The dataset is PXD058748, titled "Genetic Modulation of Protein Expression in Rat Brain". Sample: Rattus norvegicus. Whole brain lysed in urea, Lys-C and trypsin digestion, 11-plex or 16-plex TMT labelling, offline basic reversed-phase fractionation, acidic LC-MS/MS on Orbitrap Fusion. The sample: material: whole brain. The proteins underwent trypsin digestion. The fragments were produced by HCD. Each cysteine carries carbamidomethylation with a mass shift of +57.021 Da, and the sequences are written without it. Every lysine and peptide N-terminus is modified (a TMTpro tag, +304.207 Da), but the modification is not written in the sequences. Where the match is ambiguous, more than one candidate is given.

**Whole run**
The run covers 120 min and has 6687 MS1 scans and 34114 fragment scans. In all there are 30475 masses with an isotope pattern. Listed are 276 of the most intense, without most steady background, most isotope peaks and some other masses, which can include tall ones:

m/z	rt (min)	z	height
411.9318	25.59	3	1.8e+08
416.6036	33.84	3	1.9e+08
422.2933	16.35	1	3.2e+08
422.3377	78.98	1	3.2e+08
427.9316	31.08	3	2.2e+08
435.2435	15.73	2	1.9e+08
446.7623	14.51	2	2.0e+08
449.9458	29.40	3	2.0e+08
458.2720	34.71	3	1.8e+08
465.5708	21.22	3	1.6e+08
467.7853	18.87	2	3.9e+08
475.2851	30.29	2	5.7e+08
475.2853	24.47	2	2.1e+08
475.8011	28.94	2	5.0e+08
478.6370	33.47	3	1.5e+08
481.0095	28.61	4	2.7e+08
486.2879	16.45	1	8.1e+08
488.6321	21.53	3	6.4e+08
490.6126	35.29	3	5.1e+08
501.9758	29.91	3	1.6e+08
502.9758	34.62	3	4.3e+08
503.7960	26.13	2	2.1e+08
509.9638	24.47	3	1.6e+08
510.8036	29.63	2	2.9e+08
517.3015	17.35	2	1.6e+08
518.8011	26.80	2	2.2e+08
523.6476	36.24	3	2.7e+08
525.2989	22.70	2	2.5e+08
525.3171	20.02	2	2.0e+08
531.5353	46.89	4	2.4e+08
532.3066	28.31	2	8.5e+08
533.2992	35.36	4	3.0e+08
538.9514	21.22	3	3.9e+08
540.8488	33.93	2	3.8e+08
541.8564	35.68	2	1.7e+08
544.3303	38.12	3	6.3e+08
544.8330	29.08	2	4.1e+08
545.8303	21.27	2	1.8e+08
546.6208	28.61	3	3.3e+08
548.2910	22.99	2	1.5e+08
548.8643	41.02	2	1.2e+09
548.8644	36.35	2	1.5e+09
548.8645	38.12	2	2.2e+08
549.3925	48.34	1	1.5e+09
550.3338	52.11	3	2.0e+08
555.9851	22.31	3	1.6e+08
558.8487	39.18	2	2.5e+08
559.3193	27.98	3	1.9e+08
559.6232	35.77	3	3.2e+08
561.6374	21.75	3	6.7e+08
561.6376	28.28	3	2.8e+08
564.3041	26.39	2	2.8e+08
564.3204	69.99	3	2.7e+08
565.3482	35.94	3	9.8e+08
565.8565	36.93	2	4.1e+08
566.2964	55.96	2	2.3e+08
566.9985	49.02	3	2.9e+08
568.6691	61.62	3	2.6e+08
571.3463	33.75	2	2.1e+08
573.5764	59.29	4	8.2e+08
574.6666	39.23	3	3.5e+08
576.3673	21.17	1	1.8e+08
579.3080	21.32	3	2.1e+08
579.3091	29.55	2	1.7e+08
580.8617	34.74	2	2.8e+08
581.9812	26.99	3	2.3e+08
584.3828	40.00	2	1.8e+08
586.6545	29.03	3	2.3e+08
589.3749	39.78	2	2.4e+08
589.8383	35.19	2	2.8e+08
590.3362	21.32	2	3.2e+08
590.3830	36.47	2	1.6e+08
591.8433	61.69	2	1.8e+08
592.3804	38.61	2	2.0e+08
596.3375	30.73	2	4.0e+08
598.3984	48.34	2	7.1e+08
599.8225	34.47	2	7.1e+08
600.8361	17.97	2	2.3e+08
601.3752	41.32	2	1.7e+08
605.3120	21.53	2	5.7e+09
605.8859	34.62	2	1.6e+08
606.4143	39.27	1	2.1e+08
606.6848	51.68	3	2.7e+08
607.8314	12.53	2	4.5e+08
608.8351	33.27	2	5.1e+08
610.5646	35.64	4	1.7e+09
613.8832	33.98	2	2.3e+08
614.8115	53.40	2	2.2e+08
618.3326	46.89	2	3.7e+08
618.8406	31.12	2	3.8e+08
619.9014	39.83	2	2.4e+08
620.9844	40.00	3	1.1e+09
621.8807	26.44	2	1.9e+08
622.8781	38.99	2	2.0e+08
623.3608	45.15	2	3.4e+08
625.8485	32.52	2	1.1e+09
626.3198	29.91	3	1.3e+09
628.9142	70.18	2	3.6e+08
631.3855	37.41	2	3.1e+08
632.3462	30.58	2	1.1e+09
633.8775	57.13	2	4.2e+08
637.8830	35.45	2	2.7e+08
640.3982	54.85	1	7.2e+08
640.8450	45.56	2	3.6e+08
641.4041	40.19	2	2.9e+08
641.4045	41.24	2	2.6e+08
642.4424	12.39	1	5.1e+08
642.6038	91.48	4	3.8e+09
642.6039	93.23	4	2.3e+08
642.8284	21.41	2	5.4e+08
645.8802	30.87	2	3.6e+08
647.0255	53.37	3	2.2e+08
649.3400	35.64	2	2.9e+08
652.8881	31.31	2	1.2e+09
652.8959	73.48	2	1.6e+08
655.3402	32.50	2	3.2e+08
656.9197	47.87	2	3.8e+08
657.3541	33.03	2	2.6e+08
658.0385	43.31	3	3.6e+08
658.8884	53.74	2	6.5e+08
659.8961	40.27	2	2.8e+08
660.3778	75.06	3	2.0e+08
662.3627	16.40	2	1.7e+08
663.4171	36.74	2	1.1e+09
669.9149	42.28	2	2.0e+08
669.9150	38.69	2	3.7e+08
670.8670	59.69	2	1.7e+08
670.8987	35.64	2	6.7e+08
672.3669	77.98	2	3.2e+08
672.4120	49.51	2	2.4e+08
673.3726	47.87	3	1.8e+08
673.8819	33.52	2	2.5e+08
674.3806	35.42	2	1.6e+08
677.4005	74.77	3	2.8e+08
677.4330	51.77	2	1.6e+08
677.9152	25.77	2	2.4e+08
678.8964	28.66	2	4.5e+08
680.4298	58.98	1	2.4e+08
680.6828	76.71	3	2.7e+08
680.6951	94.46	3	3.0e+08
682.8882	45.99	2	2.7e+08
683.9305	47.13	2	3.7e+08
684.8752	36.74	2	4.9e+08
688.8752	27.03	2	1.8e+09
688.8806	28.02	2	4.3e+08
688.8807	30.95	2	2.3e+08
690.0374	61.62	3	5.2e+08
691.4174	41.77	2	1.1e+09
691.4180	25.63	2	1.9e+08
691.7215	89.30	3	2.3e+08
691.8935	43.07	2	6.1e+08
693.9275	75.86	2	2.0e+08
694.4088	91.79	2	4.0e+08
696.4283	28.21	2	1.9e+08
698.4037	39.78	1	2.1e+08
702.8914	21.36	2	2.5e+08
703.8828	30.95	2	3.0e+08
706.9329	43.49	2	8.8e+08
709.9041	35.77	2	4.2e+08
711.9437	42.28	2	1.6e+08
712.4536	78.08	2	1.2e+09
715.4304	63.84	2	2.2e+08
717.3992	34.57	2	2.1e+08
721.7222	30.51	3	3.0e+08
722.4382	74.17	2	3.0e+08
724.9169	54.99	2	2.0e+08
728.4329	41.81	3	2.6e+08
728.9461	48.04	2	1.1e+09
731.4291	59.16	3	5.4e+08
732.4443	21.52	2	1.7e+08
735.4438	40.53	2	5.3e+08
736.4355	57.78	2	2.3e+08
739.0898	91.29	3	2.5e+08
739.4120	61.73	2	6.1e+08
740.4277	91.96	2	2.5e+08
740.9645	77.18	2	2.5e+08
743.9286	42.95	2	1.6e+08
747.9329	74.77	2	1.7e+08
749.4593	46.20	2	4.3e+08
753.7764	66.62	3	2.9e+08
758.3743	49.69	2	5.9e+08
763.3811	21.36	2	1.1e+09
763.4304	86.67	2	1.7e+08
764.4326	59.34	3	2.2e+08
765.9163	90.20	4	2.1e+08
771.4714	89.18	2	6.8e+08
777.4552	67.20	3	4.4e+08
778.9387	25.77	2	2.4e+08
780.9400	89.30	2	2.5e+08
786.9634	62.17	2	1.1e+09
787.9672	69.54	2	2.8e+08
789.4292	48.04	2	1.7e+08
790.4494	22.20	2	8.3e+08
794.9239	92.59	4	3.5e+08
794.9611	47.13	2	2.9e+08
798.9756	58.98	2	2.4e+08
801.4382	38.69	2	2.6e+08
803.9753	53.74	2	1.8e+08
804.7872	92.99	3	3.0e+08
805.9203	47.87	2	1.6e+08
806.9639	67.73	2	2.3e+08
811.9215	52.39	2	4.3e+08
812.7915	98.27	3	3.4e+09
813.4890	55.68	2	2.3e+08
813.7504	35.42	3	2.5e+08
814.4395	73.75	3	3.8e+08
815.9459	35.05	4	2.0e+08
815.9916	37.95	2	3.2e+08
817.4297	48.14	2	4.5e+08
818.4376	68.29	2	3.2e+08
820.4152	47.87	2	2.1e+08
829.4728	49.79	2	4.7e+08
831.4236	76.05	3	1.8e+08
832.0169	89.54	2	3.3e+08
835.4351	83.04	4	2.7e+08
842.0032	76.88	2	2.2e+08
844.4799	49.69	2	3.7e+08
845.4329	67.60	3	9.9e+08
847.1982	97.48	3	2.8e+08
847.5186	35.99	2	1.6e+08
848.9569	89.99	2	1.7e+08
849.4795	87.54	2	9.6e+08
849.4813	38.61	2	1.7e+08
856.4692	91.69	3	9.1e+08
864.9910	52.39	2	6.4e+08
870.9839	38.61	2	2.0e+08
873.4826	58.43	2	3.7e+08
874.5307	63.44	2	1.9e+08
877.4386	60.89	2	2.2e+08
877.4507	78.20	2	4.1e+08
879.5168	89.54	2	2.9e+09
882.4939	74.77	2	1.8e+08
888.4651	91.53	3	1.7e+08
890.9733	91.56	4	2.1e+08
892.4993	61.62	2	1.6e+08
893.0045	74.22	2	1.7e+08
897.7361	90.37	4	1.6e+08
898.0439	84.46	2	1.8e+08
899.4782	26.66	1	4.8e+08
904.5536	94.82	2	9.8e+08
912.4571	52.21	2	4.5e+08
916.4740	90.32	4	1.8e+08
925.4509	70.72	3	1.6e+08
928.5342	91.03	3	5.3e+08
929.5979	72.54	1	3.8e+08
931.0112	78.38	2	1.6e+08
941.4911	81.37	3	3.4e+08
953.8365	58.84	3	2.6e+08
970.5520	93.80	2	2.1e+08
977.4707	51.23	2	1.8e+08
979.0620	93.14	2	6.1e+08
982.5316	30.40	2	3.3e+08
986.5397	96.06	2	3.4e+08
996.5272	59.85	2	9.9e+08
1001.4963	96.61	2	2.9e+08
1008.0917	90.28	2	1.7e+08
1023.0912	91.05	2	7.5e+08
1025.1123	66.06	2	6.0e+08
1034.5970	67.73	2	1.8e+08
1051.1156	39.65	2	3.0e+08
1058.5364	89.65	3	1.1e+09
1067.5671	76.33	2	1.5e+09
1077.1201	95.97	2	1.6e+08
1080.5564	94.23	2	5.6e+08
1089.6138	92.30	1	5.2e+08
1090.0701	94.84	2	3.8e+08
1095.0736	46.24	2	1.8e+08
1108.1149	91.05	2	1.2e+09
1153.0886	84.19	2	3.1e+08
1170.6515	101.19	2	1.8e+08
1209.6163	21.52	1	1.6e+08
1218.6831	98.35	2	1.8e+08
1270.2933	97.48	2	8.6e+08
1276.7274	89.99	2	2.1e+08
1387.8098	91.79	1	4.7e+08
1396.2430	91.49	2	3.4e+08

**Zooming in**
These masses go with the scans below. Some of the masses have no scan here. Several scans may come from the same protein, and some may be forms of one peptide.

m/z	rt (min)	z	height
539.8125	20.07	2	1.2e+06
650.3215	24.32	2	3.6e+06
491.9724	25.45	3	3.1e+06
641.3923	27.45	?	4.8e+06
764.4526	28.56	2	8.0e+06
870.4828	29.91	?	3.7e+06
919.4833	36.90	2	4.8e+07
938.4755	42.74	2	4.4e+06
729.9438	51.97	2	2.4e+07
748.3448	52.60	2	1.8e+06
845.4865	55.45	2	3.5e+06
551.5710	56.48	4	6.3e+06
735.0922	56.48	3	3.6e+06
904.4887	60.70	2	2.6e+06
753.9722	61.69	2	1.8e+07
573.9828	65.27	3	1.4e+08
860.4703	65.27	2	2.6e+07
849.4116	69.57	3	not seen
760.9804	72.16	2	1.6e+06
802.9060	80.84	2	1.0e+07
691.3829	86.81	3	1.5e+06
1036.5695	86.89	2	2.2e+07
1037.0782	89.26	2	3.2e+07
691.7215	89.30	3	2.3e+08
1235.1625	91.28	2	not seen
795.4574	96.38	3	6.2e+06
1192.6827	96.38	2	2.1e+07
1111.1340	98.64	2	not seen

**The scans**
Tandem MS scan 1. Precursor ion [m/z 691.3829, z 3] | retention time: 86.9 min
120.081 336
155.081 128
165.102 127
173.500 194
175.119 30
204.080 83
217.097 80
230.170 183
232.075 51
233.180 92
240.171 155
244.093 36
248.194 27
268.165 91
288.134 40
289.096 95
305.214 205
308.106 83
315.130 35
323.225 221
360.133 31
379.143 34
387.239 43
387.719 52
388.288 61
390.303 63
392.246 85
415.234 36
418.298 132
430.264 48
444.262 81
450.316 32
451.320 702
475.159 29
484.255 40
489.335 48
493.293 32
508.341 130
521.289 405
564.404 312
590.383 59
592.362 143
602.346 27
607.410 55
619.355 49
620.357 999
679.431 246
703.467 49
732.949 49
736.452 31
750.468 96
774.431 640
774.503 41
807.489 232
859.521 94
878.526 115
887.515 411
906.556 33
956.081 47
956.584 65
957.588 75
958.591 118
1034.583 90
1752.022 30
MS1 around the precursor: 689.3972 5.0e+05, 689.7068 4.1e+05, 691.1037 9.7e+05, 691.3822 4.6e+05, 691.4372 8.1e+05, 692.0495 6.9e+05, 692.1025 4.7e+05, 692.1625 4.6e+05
Peptide matches:
#1 SEVPGIFCAGADLK | 0.99
Protein: Methylglutaconyl-CoA hydratase, mitochondrial (Auh, F1LU71)
What each peak is: 120.081 -> Imm-F | 155.081 -> int(PG) | 204.080 -> int(CA-CO) | 232.075 -> int(CA) | 244.093 -> int(GAD) | 268.165 -> int(PGI) | 289.096 -> int(CAG) | 305.214 -> whole tag | 308.106 -> int(FC) | 315.130 -> int(AGAD) | 360.133 -> int(CAGA) | 379.143 -> int(FCA) | 392.246 -> b1 | 415.234 -> int(PGIF) | 451.320 -> y1 | 493.293 -> a2 | 521.289 -> b2 | 564.404 -> y2 | 592.362 -> a3 | 602.346 -> b3-H2O | 620.357 -> b3 | 679.431 -> y3 | 750.468 -> y4 | 774.431 -> b5 | 807.489 -> y5 | 859.521 -> a6 | 878.526 -> y6 | 887.515 -> b6 | 1034.583 -> b7

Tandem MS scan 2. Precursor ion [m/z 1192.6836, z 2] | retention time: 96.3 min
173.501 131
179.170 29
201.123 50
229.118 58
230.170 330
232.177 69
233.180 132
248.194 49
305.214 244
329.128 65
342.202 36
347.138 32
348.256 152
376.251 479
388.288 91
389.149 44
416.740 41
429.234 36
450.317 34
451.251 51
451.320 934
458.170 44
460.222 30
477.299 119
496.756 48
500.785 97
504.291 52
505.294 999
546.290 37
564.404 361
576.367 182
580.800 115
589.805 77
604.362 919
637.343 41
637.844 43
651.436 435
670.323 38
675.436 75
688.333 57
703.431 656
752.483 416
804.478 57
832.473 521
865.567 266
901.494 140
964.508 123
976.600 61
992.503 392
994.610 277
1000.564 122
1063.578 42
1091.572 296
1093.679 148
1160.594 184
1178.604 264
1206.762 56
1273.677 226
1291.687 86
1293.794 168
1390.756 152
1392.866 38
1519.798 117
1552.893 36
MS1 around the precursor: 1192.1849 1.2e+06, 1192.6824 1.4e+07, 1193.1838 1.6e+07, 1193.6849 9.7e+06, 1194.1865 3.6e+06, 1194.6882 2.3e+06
Peptide matches:
#1 AEVVECVSLVELTSLK | 0.99
Protein: Adenine phosphoribosyltransferase (Aprt, P36972)
What each peak is: 201.123 -> int(SL) | 229.118 -> int(EV) | 305.214 -> whole tag | 329.128 -> int(CVS-H2O) | 342.202 -> int(LVE) | 347.138 -> int(CVS) | 348.256 -> a1 | 376.251 -> b1 | 389.149 -> int(VEC) | 429.234 -> int(SLVE) | 451.320 -> y1 | 460.222 -> int(CVSL) | 477.299 -> a2 | 505.294 -> b2 | 564.404 -> y2 | 576.367 -> a3 | 604.362 -> b3 | 651.436 -> y3 | 675.436 -> a4 | 703.431 -> b4 | 752.483 -> y4 | 804.478 -> a5 | 832.473 -> b5 | 865.567 -> y5 | 964.508 -> a6 | 976.600 -> y6-H2O | 992.503 -> b6 | 994.610 -> y6 | 1063.578 -> a7 | 1091.572 -> b7 | 1093.679 -> y7 | 1160.594 -> b8-H2O | 1178.604 -> b8 | 1206.762 -> y8 | 1273.677 -> b9-H2O | 1291.687 -> b9 | 1293.794 -> y9 | 1390.756 -> b10 | 1392.866 -> y10 | 1519.798 -> b11 | 1552.893 -> y11

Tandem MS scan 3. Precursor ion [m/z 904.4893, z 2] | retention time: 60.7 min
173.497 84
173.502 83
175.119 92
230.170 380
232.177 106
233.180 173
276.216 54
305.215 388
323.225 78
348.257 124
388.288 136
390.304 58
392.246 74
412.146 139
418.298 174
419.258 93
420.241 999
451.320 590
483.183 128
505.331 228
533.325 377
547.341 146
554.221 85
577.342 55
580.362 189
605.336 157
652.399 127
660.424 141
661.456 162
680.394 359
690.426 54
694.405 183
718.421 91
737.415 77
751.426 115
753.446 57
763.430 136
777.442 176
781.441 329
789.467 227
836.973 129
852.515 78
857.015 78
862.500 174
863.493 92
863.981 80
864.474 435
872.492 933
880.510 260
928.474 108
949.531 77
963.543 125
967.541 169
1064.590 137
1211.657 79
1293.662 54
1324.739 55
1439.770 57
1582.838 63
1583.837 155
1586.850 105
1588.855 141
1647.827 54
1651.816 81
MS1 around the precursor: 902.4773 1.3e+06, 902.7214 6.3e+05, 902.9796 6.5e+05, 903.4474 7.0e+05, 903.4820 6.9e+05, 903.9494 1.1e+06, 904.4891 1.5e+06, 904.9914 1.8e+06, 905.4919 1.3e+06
Peptide matches:
#1 DIFTVSM[+15.9949]NEK | 0.99
Protein: Sulfotransferase 4A1 (Sult4a1, P63047)
What each peak is: 305.215 -> whole tag | 392.246 -> a1 | 420.241 -> b1 | 451.320 -> y1 | 505.331 -> a2 | 533.325 -> b2 | 580.362 -> y2 | 652.399 -> a3 | 680.394 -> b3 | 694.405 -> y3 | 753.446 -> a4 | 763.430 -> b4-H2O | 777.442 -> y4-CH4SO | 781.441 -> b4 | 852.515 -> a5 | 862.500 -> b5-H2O | 864.474 -> y5-CH4SO | 872.492 -> precursor-CH4SO++ | 880.510 -> b5 | 928.474 -> y5 | 949.531 -> b6-H2O | 963.543 -> y6-CH4SO | 967.541 -> b6 | 1064.590 -> y7-CH4SO | 1211.657 -> y8-CH4SO | 1293.662 -> b9-CH4SO | 1324.739 -> y9-CH4SO

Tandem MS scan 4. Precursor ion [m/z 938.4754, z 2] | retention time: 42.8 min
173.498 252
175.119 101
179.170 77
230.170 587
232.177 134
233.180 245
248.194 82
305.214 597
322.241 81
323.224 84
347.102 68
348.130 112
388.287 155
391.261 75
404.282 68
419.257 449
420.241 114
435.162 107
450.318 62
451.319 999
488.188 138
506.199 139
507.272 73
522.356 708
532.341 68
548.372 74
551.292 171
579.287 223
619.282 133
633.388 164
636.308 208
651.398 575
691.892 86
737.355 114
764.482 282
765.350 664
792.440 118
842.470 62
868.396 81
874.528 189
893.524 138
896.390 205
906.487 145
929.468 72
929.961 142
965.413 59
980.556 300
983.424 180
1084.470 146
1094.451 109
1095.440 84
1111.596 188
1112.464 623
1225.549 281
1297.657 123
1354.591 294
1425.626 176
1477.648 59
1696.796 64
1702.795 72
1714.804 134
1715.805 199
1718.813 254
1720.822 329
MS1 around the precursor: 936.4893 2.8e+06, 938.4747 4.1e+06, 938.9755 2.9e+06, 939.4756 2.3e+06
Peptide matches:
#1 NCGEMSEIEAK | 0.99
Protein: Talin 2 (Tln2, D3ZA84)
What each peak is: 305.214 -> whole tag | 347.102 -> int(CGE) | 391.261 -> a1 | 419.257 -> b1 | 451.319 -> y1 | 522.356 -> y2 | 551.292 -> a2 | 579.287 -> b2 | 619.282 -> b3-NH3 | 633.388 -> y3-H2O | 636.308 -> b3 | 651.398 -> y3 | 737.355 -> a4 | 764.482 -> y4 | 765.350 -> b4 | 868.396 -> a5 | 893.524 -> y5 | 896.390 -> b5 | 929.468 -> precursor-H2O++ | 929.961 -> precursor-NH3++ | 965.413 -> b6-H2O | 980.556 -> y6 | 983.424 -> b6 | 1084.470 -> a7 | 1094.451 -> b7-H2O | 1095.440 -> b7-NH3 | 1111.596 -> y7 | 1112.464 -> b7 | 1225.549 -> b8 | 1297.657 -> y9 | 1354.591 -> b9 | 1425.626 -> b10

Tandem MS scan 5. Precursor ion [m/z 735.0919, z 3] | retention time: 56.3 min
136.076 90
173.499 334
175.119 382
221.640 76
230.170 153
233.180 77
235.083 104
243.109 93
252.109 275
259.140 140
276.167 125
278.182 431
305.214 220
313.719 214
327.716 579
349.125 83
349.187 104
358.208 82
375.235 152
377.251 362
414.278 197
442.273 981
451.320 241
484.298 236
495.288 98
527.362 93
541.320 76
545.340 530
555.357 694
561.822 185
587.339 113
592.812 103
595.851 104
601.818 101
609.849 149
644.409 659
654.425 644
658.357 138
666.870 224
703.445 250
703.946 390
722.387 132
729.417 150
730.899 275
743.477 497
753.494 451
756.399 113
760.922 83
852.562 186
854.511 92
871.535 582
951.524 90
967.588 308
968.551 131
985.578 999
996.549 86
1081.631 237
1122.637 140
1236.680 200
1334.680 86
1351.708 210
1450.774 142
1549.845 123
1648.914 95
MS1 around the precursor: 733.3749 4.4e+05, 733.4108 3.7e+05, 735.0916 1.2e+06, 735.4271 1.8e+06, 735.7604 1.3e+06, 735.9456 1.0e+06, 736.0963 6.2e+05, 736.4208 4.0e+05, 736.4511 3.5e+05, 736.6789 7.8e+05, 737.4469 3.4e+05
Peptide matches:
#1 HLVVVDNHNQVVGLVTR | 0.99
Protein: H(+)/Cl(-) exchange transporter 7 (Clcn7, P51799)
What each peak is: 175.119 -> y1 | 221.640 -> b1++ | 243.109 -> int(NQ) | 252.109 -> int(NH) | 259.140 -> y2-NH3 | 276.167 -> y2 | 278.182 -> b2++ | 305.214 -> whole tag | 327.716 -> b3++ | 358.208 -> y3-NH3 | 375.235 -> y3 | 377.251 -> b4++ | 414.278 -> a1 | 442.273 -> b1 | 484.298 -> b6++ | 527.362 -> a2 | 541.320 -> b7++ | 545.340 -> y5 | 555.357 -> b2 | 561.822 -> y10++ | 609.849 -> b8++ | 644.409 -> y6 | 654.425 -> b3 | 658.357 -> b9-NH3++ | 666.870 -> b9++ | 722.387 -> b10-NH3++ | 729.417 -> precursor-NH3+++ | 730.899 -> b10++ | 743.477 -> y7 | 753.494 -> b4 | 852.562 -> b5 | 854.511 -> y8-NH3 | 871.535 -> y8 | 967.588 -> b6 | 968.551 -> y9-NH3 | 985.578 -> y9 | 1081.631 -> b7 | 1122.637 -> y10 | 1236.680 -> y11 | 1334.680 -> y12-NH3 | 1351.708 -> y12 | 1450.774 -> y13 | 1549.845 -> y14 | 1648.914 -> y15

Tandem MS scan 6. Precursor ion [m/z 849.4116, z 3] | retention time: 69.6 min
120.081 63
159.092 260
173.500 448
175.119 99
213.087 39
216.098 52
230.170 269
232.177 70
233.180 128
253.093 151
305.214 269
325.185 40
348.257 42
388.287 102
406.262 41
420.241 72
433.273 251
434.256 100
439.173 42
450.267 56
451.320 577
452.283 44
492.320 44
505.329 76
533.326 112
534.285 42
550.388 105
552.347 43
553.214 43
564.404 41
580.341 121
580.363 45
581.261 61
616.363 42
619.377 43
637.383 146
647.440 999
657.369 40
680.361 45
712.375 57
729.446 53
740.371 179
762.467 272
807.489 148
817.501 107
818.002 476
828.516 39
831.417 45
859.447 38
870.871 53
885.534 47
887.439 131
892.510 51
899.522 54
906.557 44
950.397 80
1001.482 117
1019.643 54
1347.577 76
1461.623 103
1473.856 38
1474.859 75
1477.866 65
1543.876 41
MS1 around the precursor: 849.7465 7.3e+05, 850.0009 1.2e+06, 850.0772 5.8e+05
Peptide matches:
#1 QFCFNCGENWHDPVK | 0.99
Protein: RBR-type E3 ubiquitin transferase (Arih1, A0A8I5ZSJ6)
What each peak is: 120.081 -> Imm-F | 159.092 -> Imm-W | 213.087 -> int(DP) | 253.093 -> int(HD) | 305.214 -> whole tag | 433.273 -> b1 | 439.173 -> int(WHD) | 450.267 -> y5++ | 451.320 -> y1 | 550.388 -> y2 | 552.347 -> a2 | 553.214 -> int(NWHD) | 580.341 -> b2 | 647.440 -> y3 | 712.375 -> a3 | 740.371 -> b3 | 762.467 -> y4 | 859.447 -> a4 | 887.439 -> b4 | 899.522 -> y5 | 950.397 -> b12++ | 1001.482 -> b5 | 1347.577 -> b8 | 1461.623 -> b9
Looks chimeric with: EVM[+15.9949]IVGIGEK [z=2] - 533.326 -> b2 | 580.363 -> y2 | 637.383 -> y3 | 680.361 -> b3 | 807.489 -> y5 | 892.510 -> b5 | 906.557 -> y6 | 1019.643 -> y7

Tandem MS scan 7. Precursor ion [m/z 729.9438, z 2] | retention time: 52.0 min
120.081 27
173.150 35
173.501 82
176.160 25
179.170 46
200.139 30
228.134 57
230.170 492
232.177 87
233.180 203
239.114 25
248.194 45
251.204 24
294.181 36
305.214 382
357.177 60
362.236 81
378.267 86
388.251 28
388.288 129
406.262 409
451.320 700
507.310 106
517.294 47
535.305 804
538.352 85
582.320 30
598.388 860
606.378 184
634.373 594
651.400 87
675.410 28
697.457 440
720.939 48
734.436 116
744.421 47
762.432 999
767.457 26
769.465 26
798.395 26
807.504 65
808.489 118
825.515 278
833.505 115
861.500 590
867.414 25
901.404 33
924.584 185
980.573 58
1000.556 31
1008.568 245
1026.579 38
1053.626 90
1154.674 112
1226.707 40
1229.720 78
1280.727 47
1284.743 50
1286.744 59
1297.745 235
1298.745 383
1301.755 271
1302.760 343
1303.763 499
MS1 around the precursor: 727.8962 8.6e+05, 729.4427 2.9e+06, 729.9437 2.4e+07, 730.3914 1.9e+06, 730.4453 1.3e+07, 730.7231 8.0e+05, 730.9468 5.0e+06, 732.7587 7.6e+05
Peptide matches:
#1 TEVQVFK | 0.99
Protein: Exocyst complex component 2 (Exoc2, O54921)
What each peak is: 120.081 -> Imm-F | 200.139 -> int(VQ-CO) | 228.134 -> int(VQ) | 305.214 -> whole tag | 357.177 -> int(EVQ) | 378.267 -> a1 | 406.262 -> b1 | 451.320 -> y1 | 507.310 -> a2 | 517.294 -> b2-H2O | 535.305 -> b2 | 598.388 -> y2 | 606.378 -> a3 | 634.373 -> b3 | 697.457 -> y3 | 720.939 -> precursor-H2O++ | 734.436 -> a4 | 744.421 -> b4-H2O | 762.432 -> b4 | 807.504 -> y4-H2O | 808.489 -> y4-NH3 | 825.515 -> y4 | 833.505 -> a5 | 861.500 -> b5 | 924.584 -> y5 | 980.573 -> a6 | 1008.568 -> b6 | 1053.626 -> y6

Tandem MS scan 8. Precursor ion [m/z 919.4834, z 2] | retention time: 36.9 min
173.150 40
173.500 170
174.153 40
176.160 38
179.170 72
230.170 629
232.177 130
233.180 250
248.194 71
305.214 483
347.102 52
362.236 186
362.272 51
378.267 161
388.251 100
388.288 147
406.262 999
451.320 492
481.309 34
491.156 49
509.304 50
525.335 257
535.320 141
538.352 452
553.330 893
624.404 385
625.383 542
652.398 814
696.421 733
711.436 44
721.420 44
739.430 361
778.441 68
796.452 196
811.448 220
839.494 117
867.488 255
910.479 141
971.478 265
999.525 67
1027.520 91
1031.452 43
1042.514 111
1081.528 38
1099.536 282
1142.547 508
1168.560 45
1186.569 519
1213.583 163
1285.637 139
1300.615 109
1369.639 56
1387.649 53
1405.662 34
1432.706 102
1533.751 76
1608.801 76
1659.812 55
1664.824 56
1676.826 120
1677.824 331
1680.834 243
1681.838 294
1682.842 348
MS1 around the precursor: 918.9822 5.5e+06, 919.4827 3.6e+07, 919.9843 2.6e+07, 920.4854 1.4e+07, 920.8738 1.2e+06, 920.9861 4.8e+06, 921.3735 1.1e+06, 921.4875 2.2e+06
Peptide matches:
#1 TFVSGACDASSK | 0.99
Protein: Guanine nucleotide-binding protein subunit beta-4 (Gnb4, O35353)
What each peak is: 305.214 -> whole tag | 347.102 -> int(ACD) | 378.267 -> a1 | 406.262 -> b1 | 451.320 -> y1 | 525.335 -> a2 | 535.320 -> b2-H2O | 538.352 -> y2 | 553.330 -> b2 | 624.404 -> a3 | 625.383 -> y3 | 652.398 -> b3 | 696.421 -> y4 | 711.436 -> a4 | 721.420 -> b4-H2O | 739.430 -> b4 | 778.441 -> b5-H2O | 796.452 -> b5 | 811.448 -> y5 | 839.494 -> a6 | 867.488 -> b6 | 910.479 -> precursor-H2O++ | 971.478 -> y6 | 999.525 -> a7 | 1027.520 -> b7 | 1042.514 -> y7 | 1081.528 -> y8-H2O | 1099.536 -> y8 | 1142.547 -> b8 | 1168.560 -> y9-H2O | 1186.569 -> y9 | 1213.583 -> b9 | 1285.637 -> y10 | 1300.615 -> b10 | 1369.639 -> b11-H2O | 1387.649 -> b11 | 1432.706 -> y11

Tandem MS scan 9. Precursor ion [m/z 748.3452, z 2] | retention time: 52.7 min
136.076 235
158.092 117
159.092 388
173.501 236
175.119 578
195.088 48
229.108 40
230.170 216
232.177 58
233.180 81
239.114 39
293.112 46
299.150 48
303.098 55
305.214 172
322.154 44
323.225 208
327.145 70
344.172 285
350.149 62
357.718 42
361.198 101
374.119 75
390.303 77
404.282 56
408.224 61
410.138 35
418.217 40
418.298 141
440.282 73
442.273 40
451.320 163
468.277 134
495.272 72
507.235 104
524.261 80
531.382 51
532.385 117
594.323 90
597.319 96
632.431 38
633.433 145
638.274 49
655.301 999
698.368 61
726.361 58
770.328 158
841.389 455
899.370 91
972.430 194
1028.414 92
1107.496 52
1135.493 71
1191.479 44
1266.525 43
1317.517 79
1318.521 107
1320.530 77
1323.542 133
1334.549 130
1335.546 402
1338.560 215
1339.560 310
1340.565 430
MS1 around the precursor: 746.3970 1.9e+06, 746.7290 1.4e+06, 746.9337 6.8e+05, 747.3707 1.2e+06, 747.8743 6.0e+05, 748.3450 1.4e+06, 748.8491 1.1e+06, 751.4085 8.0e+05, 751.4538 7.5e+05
Peptide matches:
#1 YEEDMYWR | 0.99
Protein: Zinc finger RNA-binding protein (Zfr, Q562A2)
What each peak is: 136.076 -> Imm-Y | 158.092 -> y1-NH3 | 159.092 -> Imm-W | 175.119 -> y1 | 305.214 -> whole tag | 322.154 -> int(YW-CO) | 344.172 -> y2-NH3 | 350.149 -> int(YW) | 361.198 -> y2 | 374.119 -> int(EED) | 410.138 -> int(DMY) | 440.282 -> a1 | 468.277 -> b1 | 507.235 -> y3-NH3 | 524.261 -> y3 | 597.319 -> b2 | 638.274 -> y4-NH3 | 655.301 -> y4 | 698.368 -> a3 | 726.361 -> b3 | 770.328 -> y5 | 841.389 -> b4 | 899.370 -> y6 | 972.430 -> b5 | 1028.414 -> y7 | 1107.496 -> a6 | 1135.493 -> b6

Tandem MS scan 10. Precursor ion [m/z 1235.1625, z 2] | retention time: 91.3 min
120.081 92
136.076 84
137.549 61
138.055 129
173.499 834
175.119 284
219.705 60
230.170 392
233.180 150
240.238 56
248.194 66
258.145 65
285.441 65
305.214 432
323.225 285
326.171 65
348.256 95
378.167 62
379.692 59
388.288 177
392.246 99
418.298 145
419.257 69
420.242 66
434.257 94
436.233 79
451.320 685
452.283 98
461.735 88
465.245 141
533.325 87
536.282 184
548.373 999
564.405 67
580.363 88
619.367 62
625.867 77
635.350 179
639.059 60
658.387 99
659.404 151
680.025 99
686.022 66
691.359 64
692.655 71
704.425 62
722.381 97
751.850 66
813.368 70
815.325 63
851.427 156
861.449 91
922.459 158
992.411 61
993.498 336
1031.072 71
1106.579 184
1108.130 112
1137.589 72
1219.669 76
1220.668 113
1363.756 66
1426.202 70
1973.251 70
Peptide matches:
#1 CAVSEAAIILNSCVEPK | 0.90
Protein: Zinc finger RNA-binding protein (Zfr, Q562A2)
What each peak is: 258.145 -> int(AVS) | 305.214 -> whole tag | 326.171 -> int(VEP) | 451.320 -> y1 | 465.245 -> b1 | 536.282 -> b2 | 548.373 -> y2 | 635.350 -> b3 | 659.404 -> y3-H2O | 722.381 -> b4 | 851.427 -> b5 | 922.459 -> b6 | 993.498 -> b7 | 1106.579 -> b8 | 1137.589 -> y7 | 1219.669 -> b9 | 1220.668 -> b9 13C | 1363.756 -> y9

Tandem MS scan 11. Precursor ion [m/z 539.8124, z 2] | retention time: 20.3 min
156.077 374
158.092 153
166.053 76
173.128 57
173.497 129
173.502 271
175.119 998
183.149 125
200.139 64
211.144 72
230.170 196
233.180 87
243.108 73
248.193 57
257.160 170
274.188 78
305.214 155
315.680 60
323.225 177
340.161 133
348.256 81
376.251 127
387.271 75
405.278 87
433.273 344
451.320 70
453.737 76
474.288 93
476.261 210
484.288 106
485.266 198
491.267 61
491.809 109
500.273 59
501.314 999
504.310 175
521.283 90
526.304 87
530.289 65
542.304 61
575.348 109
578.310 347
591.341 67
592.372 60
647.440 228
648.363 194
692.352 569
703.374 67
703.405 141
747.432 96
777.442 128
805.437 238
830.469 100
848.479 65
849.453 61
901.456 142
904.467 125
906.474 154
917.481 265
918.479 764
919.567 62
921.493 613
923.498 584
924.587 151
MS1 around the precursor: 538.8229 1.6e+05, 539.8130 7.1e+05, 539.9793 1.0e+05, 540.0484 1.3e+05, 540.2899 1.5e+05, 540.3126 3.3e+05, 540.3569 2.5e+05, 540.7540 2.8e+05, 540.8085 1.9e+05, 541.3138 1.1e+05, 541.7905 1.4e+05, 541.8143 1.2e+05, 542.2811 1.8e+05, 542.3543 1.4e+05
Peptide matches:
#1 ASDNLVR | 0.98
Protein: Talin 2 (Tln2, D3ZA84)
What each peak is: 158.092 -> y1-NH3 | 175.119 -> y1 | 257.160 -> y2-NH3 | 274.188 -> y2 | 305.214 -> whole tag | 348.256 -> a1 | 376.251 -> b1 | 387.271 -> y3 | 484.288 -> y4-NH3 | 501.314 -> y4 | 578.310 -> b3 | 692.352 -> b4 | 703.374 -> y6 | 777.442 -> a5 | 805.437 -> b5

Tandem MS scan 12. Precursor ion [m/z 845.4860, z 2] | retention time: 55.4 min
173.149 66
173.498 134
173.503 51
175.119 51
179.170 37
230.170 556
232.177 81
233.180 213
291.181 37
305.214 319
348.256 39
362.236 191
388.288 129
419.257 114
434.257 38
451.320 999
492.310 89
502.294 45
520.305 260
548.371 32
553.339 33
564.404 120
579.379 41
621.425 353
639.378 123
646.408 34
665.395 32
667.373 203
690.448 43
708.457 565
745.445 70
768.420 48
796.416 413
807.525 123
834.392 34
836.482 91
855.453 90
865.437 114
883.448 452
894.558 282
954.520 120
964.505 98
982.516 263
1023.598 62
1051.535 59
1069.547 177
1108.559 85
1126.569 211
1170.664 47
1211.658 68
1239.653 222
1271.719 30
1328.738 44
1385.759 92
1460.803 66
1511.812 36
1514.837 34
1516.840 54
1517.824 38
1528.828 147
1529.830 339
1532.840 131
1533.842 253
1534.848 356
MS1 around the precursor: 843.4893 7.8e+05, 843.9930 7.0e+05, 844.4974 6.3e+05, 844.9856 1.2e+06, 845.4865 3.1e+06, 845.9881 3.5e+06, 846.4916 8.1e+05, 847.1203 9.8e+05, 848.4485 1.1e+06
Peptide matches:
#1 GGTFESVSGIK | 0.99
Protein: G-protein coupled receptor-associated sorting protein 1 (Gprasp1, Q920R4)
What each peak is: 305.214 -> whole tag | 362.236 -> b1 | 419.257 -> b2 | 451.320 -> y1 | 492.310 -> a3 | 502.294 -> b3-H2O | 520.305 -> b3 | 564.404 -> y2 | 621.425 -> y3 | 639.378 -> a4 | 667.373 -> b4 | 690.448 -> y4-H2O | 708.457 -> y4 | 768.420 -> a5 | 796.416 -> b5 | 807.525 -> y5 | 836.482 -> precursor-H2O++ | 855.453 -> a6 | 865.437 -> b6-H2O | 883.448 -> b6 | 894.558 -> y6 | 954.520 -> a7 | 964.505 -> b7-H2O | 982.516 -> b7 | 1023.598 -> y7 | 1051.535 -> b8-H2O | 1069.547 -> b8 | 1108.559 -> b9-H2O | 1126.569 -> b9 | 1170.664 -> y8 | 1211.658 -> a10 | 1239.653 -> b10 | 1271.719 -> y9 | 1328.738 -> y10

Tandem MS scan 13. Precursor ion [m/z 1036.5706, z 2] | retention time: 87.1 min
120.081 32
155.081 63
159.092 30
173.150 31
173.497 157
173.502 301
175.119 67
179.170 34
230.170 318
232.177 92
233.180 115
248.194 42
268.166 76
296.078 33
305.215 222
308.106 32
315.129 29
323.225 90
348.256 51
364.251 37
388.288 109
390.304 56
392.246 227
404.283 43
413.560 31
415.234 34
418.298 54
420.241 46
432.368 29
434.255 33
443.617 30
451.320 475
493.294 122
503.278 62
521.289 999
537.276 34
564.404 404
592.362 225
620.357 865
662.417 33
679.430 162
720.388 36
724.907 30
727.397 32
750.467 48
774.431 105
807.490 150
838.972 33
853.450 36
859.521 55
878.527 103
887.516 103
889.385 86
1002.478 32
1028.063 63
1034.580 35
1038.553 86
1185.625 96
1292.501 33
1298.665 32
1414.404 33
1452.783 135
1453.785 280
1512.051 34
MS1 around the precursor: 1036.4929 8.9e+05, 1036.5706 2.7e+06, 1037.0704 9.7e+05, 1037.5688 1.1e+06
The same neutral mass as scan 1, at another charge and at about the same time. Recurring here: scan 1's b6, b7, y1, y2, y3, y4, y5 and y6.
Peptide matches:
#1 SEVPGIFCAGADLK | 0.99
Protein: Methylglutaconyl-CoA hydratase, mitochondrial (Auh, F1LU71)
What each peak is: 120.081 -> Imm-F | 155.081 -> int(PG) | 268.166 -> int(PGI) | 305.215 -> whole tag | 308.106 -> int(FC) | 315.129 -> int(AGAD) | 364.251 -> a1 | 392.246 -> b1 | 415.234 -> int(PGIF) | 451.320 -> y1 | 493.294 -> a2 | 503.278 -> b2-H2O | 521.289 -> b2 | 564.404 -> y2 | 592.362 -> a3 | 620.357 -> b3 | 679.430 -> y3 | 750.467 -> y4 | 774.431 -> b5 | 807.490 -> y5 | 859.521 -> a6 | 878.527 -> y6 | 887.516 -> b6 | 1028.063 -> precursor-NH3++ | 1034.580 -> b7 | 1038.553 -> y7 | 1185.625 -> y8 | 1452.783 -> y11

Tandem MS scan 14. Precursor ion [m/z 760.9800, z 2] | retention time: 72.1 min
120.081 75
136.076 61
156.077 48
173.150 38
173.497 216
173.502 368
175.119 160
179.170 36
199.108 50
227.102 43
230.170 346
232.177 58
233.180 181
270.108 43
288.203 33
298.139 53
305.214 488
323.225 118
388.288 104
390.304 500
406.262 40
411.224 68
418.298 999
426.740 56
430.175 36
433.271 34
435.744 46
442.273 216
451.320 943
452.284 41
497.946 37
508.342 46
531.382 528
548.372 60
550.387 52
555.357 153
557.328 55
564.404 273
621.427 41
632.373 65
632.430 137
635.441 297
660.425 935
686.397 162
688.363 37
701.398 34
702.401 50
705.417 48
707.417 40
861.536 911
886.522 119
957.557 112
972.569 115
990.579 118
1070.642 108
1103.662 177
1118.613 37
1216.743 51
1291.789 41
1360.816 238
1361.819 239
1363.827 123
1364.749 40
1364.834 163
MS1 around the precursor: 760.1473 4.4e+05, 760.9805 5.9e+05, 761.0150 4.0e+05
Peptide matches:
#1 ILEPEALK | 0.98
Protein: Protocadherin Fat 2 (Fat2, O88277)
What each peak is: 199.108 -> int(EP-CO) | 227.102 -> int(EP) | 298.139 -> int(PEA) | 305.214 -> whole tag | 390.304 -> a1 | 411.224 -> int(PEAL) | 418.298 -> b1 | 451.320 -> y1 | 531.382 -> b2 | 564.404 -> y2 | 632.430 -> a3 | 635.441 -> y3 | 660.425 -> b3 | 861.536 -> y5 | 886.522 -> b5 | 957.557 -> b6 | 972.569 -> y6-H2O | 990.579 -> y6 | 1070.642 -> b7 | 1103.662 -> y7

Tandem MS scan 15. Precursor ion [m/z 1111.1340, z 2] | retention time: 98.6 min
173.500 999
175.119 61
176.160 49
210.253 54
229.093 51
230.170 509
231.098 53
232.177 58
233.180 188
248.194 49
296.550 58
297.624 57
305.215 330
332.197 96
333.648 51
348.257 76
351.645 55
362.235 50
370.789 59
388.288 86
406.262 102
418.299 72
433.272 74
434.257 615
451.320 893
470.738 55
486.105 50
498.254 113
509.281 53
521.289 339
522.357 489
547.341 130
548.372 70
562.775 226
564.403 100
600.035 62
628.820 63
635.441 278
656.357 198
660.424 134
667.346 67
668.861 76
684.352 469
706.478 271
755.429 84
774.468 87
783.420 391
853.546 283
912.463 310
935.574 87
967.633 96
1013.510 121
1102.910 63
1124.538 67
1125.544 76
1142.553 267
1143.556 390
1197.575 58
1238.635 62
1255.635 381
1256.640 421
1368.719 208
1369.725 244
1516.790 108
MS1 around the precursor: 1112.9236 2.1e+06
Peptide matches:
#1 ESYVETELIFALAK | 0.99
Protein: Clathrin heavy chain 1 (Cltc, P11442)
What each peak is: 231.098 -> int(ET) | 305.215 -> whole tag | 332.197 -> int(IFA) | 406.262 -> a1 | 434.257 -> b1 | 451.320 -> y1 | 521.289 -> b2 | 522.357 -> y2 | 635.441 -> y3 | 656.357 -> a3 | 684.352 -> b3 | 706.478 -> y4 | 755.429 -> a4 | 783.420 -> b4 | 853.546 -> y5 | 912.463 -> b5 | 1013.510 -> b6 | 1124.538 -> b7-H2O | 1125.544 -> b7-H2O 13C | 1142.553 -> b7 | 1255.635 -> b8 | 1256.640 -> b8 13C | 1368.719 -> b9 | 1369.725 -> b9 13C

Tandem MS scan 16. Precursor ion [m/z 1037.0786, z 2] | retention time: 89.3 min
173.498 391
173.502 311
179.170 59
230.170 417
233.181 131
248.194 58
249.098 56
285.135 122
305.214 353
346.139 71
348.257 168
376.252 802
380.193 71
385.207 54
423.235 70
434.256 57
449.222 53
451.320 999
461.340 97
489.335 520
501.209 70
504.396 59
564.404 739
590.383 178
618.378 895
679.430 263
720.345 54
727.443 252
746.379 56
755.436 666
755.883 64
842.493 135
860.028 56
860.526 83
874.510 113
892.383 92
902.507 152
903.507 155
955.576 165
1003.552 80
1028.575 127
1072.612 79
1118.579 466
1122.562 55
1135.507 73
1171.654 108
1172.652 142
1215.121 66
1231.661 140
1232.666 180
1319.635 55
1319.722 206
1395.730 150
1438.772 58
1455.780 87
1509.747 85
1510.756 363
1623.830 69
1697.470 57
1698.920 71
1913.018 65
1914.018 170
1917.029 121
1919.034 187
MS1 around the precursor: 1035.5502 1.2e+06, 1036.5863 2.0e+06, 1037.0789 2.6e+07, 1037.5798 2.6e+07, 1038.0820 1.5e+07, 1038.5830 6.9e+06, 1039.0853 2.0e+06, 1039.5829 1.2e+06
Peptide matches:
#1 ALEHFTDLYDIK | 0.99
Protein: Clathrin heavy chain 1 (Cltc, P11442)
What each peak is: 285.135 -> int(HF) | 305.214 -> whole tag | 348.257 -> a1 | 376.252 -> b1 | 380.193 -> int(LEH) | 451.320 -> y1 | 461.340 -> a2 | 489.335 -> b2 | 501.209 -> int(HFTD) | 564.404 -> y2 | 590.383 -> a3 | 618.378 -> b3 | 679.430 -> y3 | 727.443 -> a4 | 746.379 -> b10-H2O++ | 755.436 -> b4 | 842.493 -> y4 | 874.510 -> a5 | 902.507 -> b5 | 903.507 -> b5 13C | 955.576 -> y5 | 1003.552 -> b6 | 1028.575 -> precursor-NH3++ | 1118.579 -> b7 | 1171.654 -> y7 | 1172.652 -> y7 13C | 1231.661 -> b8 | 1232.666 -> b8 13C | 1455.780 -> y9 | 1509.747 -> b10

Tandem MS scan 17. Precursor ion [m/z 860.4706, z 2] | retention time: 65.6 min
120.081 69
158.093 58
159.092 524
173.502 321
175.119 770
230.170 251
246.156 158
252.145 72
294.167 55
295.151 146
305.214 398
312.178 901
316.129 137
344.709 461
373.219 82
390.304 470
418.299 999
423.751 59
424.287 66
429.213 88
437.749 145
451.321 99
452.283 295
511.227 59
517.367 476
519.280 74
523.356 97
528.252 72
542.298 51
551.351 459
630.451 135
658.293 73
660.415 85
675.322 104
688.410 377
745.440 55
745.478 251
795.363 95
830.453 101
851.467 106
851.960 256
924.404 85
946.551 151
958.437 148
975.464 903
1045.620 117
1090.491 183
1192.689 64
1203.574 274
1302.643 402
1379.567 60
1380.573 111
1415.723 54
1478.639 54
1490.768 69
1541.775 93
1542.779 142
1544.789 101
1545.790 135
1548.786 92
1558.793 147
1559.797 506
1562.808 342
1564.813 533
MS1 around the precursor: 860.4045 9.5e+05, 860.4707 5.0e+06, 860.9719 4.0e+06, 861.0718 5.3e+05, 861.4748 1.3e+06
Peptide matches:
#1 IVLDNSVFSEHR | 0.99
Protein: Clathrin heavy chain 1 (Cltc, P11442)
What each peak is: 120.081 -> Imm-F | 158.093 -> y1-NH3 | 175.119 -> y1 | 294.167 -> y2-H2O | 295.151 -> y2-NH3 | 305.214 -> whole tag | 312.178 -> y2 | 390.304 -> a1 | 418.299 -> b1 | 511.227 -> y4-NH3 | 517.367 -> b2 | 528.252 -> y4 | 630.451 -> b3 | 658.293 -> y5-NH3 | 675.322 -> y5 | 745.478 -> b4 | 851.467 -> precursor-H2O++ | 851.960 -> precursor-NH3++ | 946.551 -> b6 | 958.437 -> y8-NH3 | 975.464 -> y8 | 1045.620 -> b7 | 1090.491 -> y9 | 1192.689 -> b8 | 1203.574 -> y10 | 1302.643 -> y11

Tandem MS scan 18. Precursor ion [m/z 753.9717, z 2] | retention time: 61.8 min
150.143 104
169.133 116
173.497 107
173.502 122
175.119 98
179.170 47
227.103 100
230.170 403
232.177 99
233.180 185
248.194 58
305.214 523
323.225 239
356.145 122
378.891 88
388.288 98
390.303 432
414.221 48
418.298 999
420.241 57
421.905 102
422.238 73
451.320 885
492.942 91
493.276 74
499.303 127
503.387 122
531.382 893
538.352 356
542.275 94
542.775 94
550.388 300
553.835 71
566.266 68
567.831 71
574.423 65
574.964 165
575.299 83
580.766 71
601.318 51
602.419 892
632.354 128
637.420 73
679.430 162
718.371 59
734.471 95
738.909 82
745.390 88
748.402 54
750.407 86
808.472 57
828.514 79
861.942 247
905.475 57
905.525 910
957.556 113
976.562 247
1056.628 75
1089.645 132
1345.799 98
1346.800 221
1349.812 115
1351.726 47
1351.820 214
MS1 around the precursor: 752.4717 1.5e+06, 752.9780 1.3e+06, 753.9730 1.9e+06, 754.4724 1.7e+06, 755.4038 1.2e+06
Peptide matches:
#1 LLAPEEVK | 0.99
Protein: Potassium channel tetramerization domain containing 16 (Kctd16, A0ABK0M5I7)
What each peak is: 227.103 -> int(PE) | 305.214 -> whole tag | 356.145 -> int(PEE) | 390.303 -> a1 | 418.298 -> b1 | 451.320 -> y1 | 503.387 -> a2 | 531.382 -> b2 | 550.388 -> y2 | 574.423 -> a3 | 602.419 -> b3 | 679.430 -> y3 | 808.472 -> y4 | 828.514 -> b5 | 905.525 -> y5 | 957.556 -> b6 | 976.562 -> y6 | 1056.628 -> b7 | 1089.645 -> y7

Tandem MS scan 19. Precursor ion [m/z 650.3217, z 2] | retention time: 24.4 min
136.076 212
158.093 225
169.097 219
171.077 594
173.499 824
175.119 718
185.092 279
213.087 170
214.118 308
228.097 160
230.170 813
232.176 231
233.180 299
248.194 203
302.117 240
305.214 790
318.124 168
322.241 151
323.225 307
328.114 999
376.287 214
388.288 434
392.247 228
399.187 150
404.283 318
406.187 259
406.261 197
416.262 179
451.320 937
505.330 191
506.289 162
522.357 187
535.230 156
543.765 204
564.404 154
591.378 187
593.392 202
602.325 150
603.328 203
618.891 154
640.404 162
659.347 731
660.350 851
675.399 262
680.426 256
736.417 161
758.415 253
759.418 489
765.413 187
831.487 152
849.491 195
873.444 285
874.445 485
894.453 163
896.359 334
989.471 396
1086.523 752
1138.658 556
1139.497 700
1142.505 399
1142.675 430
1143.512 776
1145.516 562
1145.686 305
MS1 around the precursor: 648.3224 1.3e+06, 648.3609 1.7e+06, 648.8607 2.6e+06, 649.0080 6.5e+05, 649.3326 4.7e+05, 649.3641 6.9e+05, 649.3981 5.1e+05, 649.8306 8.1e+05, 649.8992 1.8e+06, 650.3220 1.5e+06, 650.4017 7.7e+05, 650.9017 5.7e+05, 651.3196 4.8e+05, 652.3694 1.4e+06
Peptide matches:
#1 VTMEEACR | 0.90
Protein: Choline-phosphate cytidylyltransferase A (Pcyt1a, P19836)
What each peak is: 158.093 -> y1-NH3 | 175.119 -> y1 | 305.214 -> whole tag | 318.124 -> y2-NH3 | 376.287 -> a1 | 404.283 -> b1 | 406.187 -> y3 | 505.330 -> b2 | 535.230 -> y4 | 765.413 -> b4 | 894.453 -> b5 | 896.359 -> y7

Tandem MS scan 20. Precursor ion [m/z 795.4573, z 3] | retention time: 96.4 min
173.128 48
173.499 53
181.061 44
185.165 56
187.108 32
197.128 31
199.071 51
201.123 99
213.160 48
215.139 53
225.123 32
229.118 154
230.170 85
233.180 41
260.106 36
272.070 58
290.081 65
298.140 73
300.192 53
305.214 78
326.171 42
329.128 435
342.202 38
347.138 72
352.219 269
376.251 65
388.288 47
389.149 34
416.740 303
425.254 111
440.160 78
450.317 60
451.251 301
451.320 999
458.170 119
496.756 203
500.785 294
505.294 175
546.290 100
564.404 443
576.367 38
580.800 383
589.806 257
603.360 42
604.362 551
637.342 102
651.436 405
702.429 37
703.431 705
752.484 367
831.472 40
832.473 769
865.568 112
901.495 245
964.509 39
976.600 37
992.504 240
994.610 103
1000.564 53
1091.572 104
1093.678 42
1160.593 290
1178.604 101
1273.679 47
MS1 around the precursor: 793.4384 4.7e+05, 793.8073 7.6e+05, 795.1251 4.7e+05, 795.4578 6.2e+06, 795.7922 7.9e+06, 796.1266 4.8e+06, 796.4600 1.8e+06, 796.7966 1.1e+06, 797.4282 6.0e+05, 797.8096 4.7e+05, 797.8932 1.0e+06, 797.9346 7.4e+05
The same neutral mass as scan 2, in a different charge state and at about the same time. The peaks in common include that scan's b8, y1, y2, y3, y4, y5, y6 and y7.
Peptide matches:
#1 AEVVECVSLVELTSLK | 0.99
Protein: Adenine phosphoribosyltransferase (Aprt, P36972)
What each peak is: 173.128 -> int(SL-CO) | 185.165 -> int(LV-CO) | 187.108 -> int(VS) | 197.128 -> int(LT-H2O) | 201.123 -> int(SL) | 213.160 -> int(LV) | 215.139 -> int(LT) | 229.118 -> int(EV) | 260.106 -> int(CV) | 272.070 -> int(EC-H2O) | 290.081 -> int(EC) | 300.192 -> int(VSL) | 305.214 -> whole tag | 329.128 -> int(CVS-H2O) | 342.202 -> int(LVE) | 347.138 -> int(CVS) | 376.251 -> b1 | 389.149 -> int(VEC) | 451.320 -> y1 | 505.294 -> b2 | 564.404 -> y2 | 576.367 -> a3 | 604.362 -> b3 | 651.436 -> y3 | 703.431 -> b4 | 752.484 -> y4 | 832.473 -> b5 | 865.568 -> y5 | 964.509 -> a6 | 976.600 -> y6-H2O | 992.504 -> b6 | 994.610 -> y6 | 1091.572 -> b7 | 1093.678 -> y7 | 1160.593 -> b8-H2O | 1178.604 -> b8 | 1273.679 -> b9-H2O

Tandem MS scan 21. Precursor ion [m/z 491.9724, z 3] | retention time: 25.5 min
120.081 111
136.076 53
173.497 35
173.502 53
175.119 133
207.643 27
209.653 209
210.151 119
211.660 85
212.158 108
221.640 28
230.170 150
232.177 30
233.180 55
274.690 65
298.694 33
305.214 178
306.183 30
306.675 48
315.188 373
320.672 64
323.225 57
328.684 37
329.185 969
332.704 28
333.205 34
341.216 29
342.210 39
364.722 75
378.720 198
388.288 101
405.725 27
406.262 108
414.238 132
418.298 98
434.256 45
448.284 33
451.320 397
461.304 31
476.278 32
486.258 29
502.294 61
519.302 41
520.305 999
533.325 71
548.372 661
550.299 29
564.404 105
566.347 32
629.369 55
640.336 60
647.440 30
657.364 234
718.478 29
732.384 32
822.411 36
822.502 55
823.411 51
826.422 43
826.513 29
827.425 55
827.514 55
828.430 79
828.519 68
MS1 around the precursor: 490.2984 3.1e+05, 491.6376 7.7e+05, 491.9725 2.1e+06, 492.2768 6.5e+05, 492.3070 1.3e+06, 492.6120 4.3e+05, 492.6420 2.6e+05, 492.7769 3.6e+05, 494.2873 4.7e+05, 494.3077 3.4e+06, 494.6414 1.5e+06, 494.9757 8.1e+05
Peptide matches:
#1 TNHVAVPK | 0.99
Protein: Interleukin-6 receptor subunit beta (Il6st, P40190)
What each peak is: 274.690 -> y2++ | 305.214 -> whole tag | 320.672 -> b3-NH3++ | 329.185 -> b3++ | 378.720 -> b4++ | 405.725 -> b5-NH3++ | 406.262 -> b1 | 414.238 -> b5++ | 451.320 -> y1 | 502.294 -> b2-H2O | 520.305 -> b2 | 548.372 -> y2 | 629.369 -> a3 | 640.336 -> b3-NH3 | 647.440 -> y3 | 657.364 -> b3 | 718.478 -> y4

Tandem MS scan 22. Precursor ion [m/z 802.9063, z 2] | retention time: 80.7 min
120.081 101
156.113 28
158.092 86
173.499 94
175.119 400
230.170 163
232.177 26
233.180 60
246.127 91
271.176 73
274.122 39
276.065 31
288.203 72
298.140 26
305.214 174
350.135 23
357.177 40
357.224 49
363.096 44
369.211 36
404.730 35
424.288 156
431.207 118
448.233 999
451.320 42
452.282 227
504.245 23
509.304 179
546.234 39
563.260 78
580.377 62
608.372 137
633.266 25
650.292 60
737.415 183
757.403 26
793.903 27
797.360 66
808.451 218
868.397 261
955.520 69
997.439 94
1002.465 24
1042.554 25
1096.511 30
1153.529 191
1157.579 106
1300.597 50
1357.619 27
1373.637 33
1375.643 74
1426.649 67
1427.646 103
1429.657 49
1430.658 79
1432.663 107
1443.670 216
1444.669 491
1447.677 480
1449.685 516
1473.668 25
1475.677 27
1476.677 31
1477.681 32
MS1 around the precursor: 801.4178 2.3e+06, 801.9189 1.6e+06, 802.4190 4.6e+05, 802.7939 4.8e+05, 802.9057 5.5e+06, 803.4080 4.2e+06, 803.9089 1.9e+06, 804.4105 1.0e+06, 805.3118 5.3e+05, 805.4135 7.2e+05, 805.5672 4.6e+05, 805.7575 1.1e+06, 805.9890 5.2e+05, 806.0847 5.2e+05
Peptide matches:
#1 FGVEAFSDCLR | 0.99
Protein: D-beta-hydroxybutyrate dehydrogenase, mitochondrial (Bdh1, P29147)
What each peak is: 120.081 -> Imm-F | 158.092 -> y1-NH3 | 175.119 -> y1 | 246.127 -> int(CL-CO) | 271.176 -> y2-NH3 | 274.122 -> int(CL) | 276.065 -> int(DC) | 288.203 -> y2 | 305.214 -> whole tag | 350.135 -> int(FSD) | 357.177 -> int(GVEA) | 363.096 -> int(SDC) | 424.288 -> a1 | 431.207 -> y3-NH3 | 448.233 -> y3 | 452.282 -> b1 | 509.304 -> b2 | 546.234 -> y4-NH3 | 563.260 -> y4 | 580.377 -> a3 | 608.372 -> b3 | 633.266 -> y5-NH3 | 650.292 -> y5 | 737.415 -> b4 | 793.903 -> precursor-H2O++ | 797.360 -> y6 | 808.451 -> b5 | 868.397 -> y7 | 955.520 -> b6 | 997.439 -> y8 | 1042.554 -> b7 | 1096.511 -> y9 | 1153.529 -> y10 | 1157.579 -> b8

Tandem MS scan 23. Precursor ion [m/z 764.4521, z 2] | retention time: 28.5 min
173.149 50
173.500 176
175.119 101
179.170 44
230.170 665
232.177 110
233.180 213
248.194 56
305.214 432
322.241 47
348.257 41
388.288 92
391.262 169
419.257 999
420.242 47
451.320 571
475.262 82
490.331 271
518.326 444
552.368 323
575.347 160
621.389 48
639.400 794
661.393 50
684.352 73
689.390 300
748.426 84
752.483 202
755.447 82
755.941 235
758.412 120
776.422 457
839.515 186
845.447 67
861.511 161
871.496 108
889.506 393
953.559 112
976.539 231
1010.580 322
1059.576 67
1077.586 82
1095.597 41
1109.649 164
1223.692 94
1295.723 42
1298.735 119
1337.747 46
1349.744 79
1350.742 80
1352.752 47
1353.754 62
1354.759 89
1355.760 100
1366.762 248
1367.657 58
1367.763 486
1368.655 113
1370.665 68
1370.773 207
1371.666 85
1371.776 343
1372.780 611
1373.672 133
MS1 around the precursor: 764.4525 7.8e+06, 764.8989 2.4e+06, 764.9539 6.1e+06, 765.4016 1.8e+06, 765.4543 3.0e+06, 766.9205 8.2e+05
Peptide matches:
#1 NVGNSISTK | 0.99
Protein: Protein 4.2 (Epb42, A6HPL9)
What each peak is: 305.214 -> whole tag | 391.262 -> a1 | 419.257 -> b1 | 451.320 -> y1 | 490.331 -> a2 | 518.326 -> b2 | 552.368 -> y2 | 575.347 -> b3 | 621.389 -> y3-H2O | 639.400 -> y3 | 661.393 -> a4 | 689.390 -> b4 | 748.426 -> a5 | 752.483 -> y4 | 755.447 -> precursor-H2O++ | 755.941 -> precursor-NH3++ | 758.412 -> b5-H2O | 776.422 -> b5 | 839.515 -> y5 | 861.511 -> a6 | 871.496 -> b6-H2O | 889.506 -> b6 | 953.559 -> y6 | 976.539 -> b7 | 1010.580 -> y7 | 1059.576 -> b8-H2O | 1077.586 -> b8 | 1109.649 -> y8

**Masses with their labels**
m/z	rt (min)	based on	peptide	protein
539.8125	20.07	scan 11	ASDNLVR	Tln2
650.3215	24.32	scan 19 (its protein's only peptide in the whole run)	VTMEEACR	Pcyt1a (rests on one peptide)
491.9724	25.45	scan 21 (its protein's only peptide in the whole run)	TNHVAVPK	Il6st (rests on one peptide)
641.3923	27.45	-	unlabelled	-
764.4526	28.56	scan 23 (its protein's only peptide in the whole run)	NVGNSISTK	Epb42 (rests on one peptide)
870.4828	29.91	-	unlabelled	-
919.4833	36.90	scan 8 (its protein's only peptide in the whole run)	TFVSGACDASSK	Gnb4 (rests on one peptide)
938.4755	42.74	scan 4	NCGEMSEIEAK	Tln2
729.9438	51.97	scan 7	TEVQVFK	Exoc2
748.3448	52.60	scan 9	YEEDMYWR	Zfr
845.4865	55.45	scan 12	GGTFESVSGIK	Gprasp1
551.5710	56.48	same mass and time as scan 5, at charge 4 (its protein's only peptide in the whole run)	HLVVVDNHNQVVGLVTR	Clcn7 (rests on one peptide)
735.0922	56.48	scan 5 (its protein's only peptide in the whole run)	HLVVVDNHNQVVGLVTR	Clcn7 (rests on one peptide)
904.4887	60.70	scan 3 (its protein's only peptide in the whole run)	DIFTVSM[+15.9949]NEK	Sult4a1 (rests on one peptide)
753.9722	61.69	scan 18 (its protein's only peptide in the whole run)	LLAPEEVK	Kctd16 (rests on one peptide)
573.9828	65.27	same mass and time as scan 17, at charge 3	IVLDNSVFSEHR	Cltc
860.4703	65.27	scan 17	IVLDNSVFSEHR	Cltc
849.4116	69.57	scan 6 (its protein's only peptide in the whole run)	QFCFNCGENWHDPVK	Arih1 (rests on one peptide)
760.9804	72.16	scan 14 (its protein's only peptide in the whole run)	ILEPEALK	Fat2 (rests on one peptide)
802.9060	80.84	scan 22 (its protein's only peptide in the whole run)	FGVEAFSDCLR	Bdh1 (rests on one peptide)
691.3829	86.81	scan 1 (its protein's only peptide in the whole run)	SEVPGIFCAGADLK	Auh (rests on one peptide)
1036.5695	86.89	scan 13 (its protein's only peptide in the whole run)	SEVPGIFCAGADLK	Auh (rests on one peptide)
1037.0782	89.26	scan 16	ALEHFTDLYDIK	Cltc
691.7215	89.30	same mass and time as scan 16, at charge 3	ALEHFTDLYDIK	Cltc
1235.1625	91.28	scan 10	CAVSEAAIILNSCVEPK	Zfr
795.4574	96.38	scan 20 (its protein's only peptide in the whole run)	AEVVECVSLVELTSLK	Aprt (rests on one peptide)
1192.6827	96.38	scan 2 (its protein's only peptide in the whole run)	AEVVECVSLVELTSLK	Aprt (rests on one peptide)
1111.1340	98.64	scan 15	ESYVETELIFALAK	Cltc

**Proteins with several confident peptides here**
- Scans 4 and 11: 2 peptides of Talin 2 (Tln2, D3ZA84). These scans cover residues 290-300 and 2484-2490 of its 2559 residues.
- Scans 9 and 10: 2 peptides of Zinc finger RNA-binding protein (Zfr, Q562A2). These scans cover residues 661-668 and 843-859 of its 1073 residues.
- Scans 15, 16 and 17: 3 peptides of Clathrin heavy chain 1 (Cltc, P11442). These scans cover residues 626-637, 1011-1022 and 1166-1179 of its 1675 residues.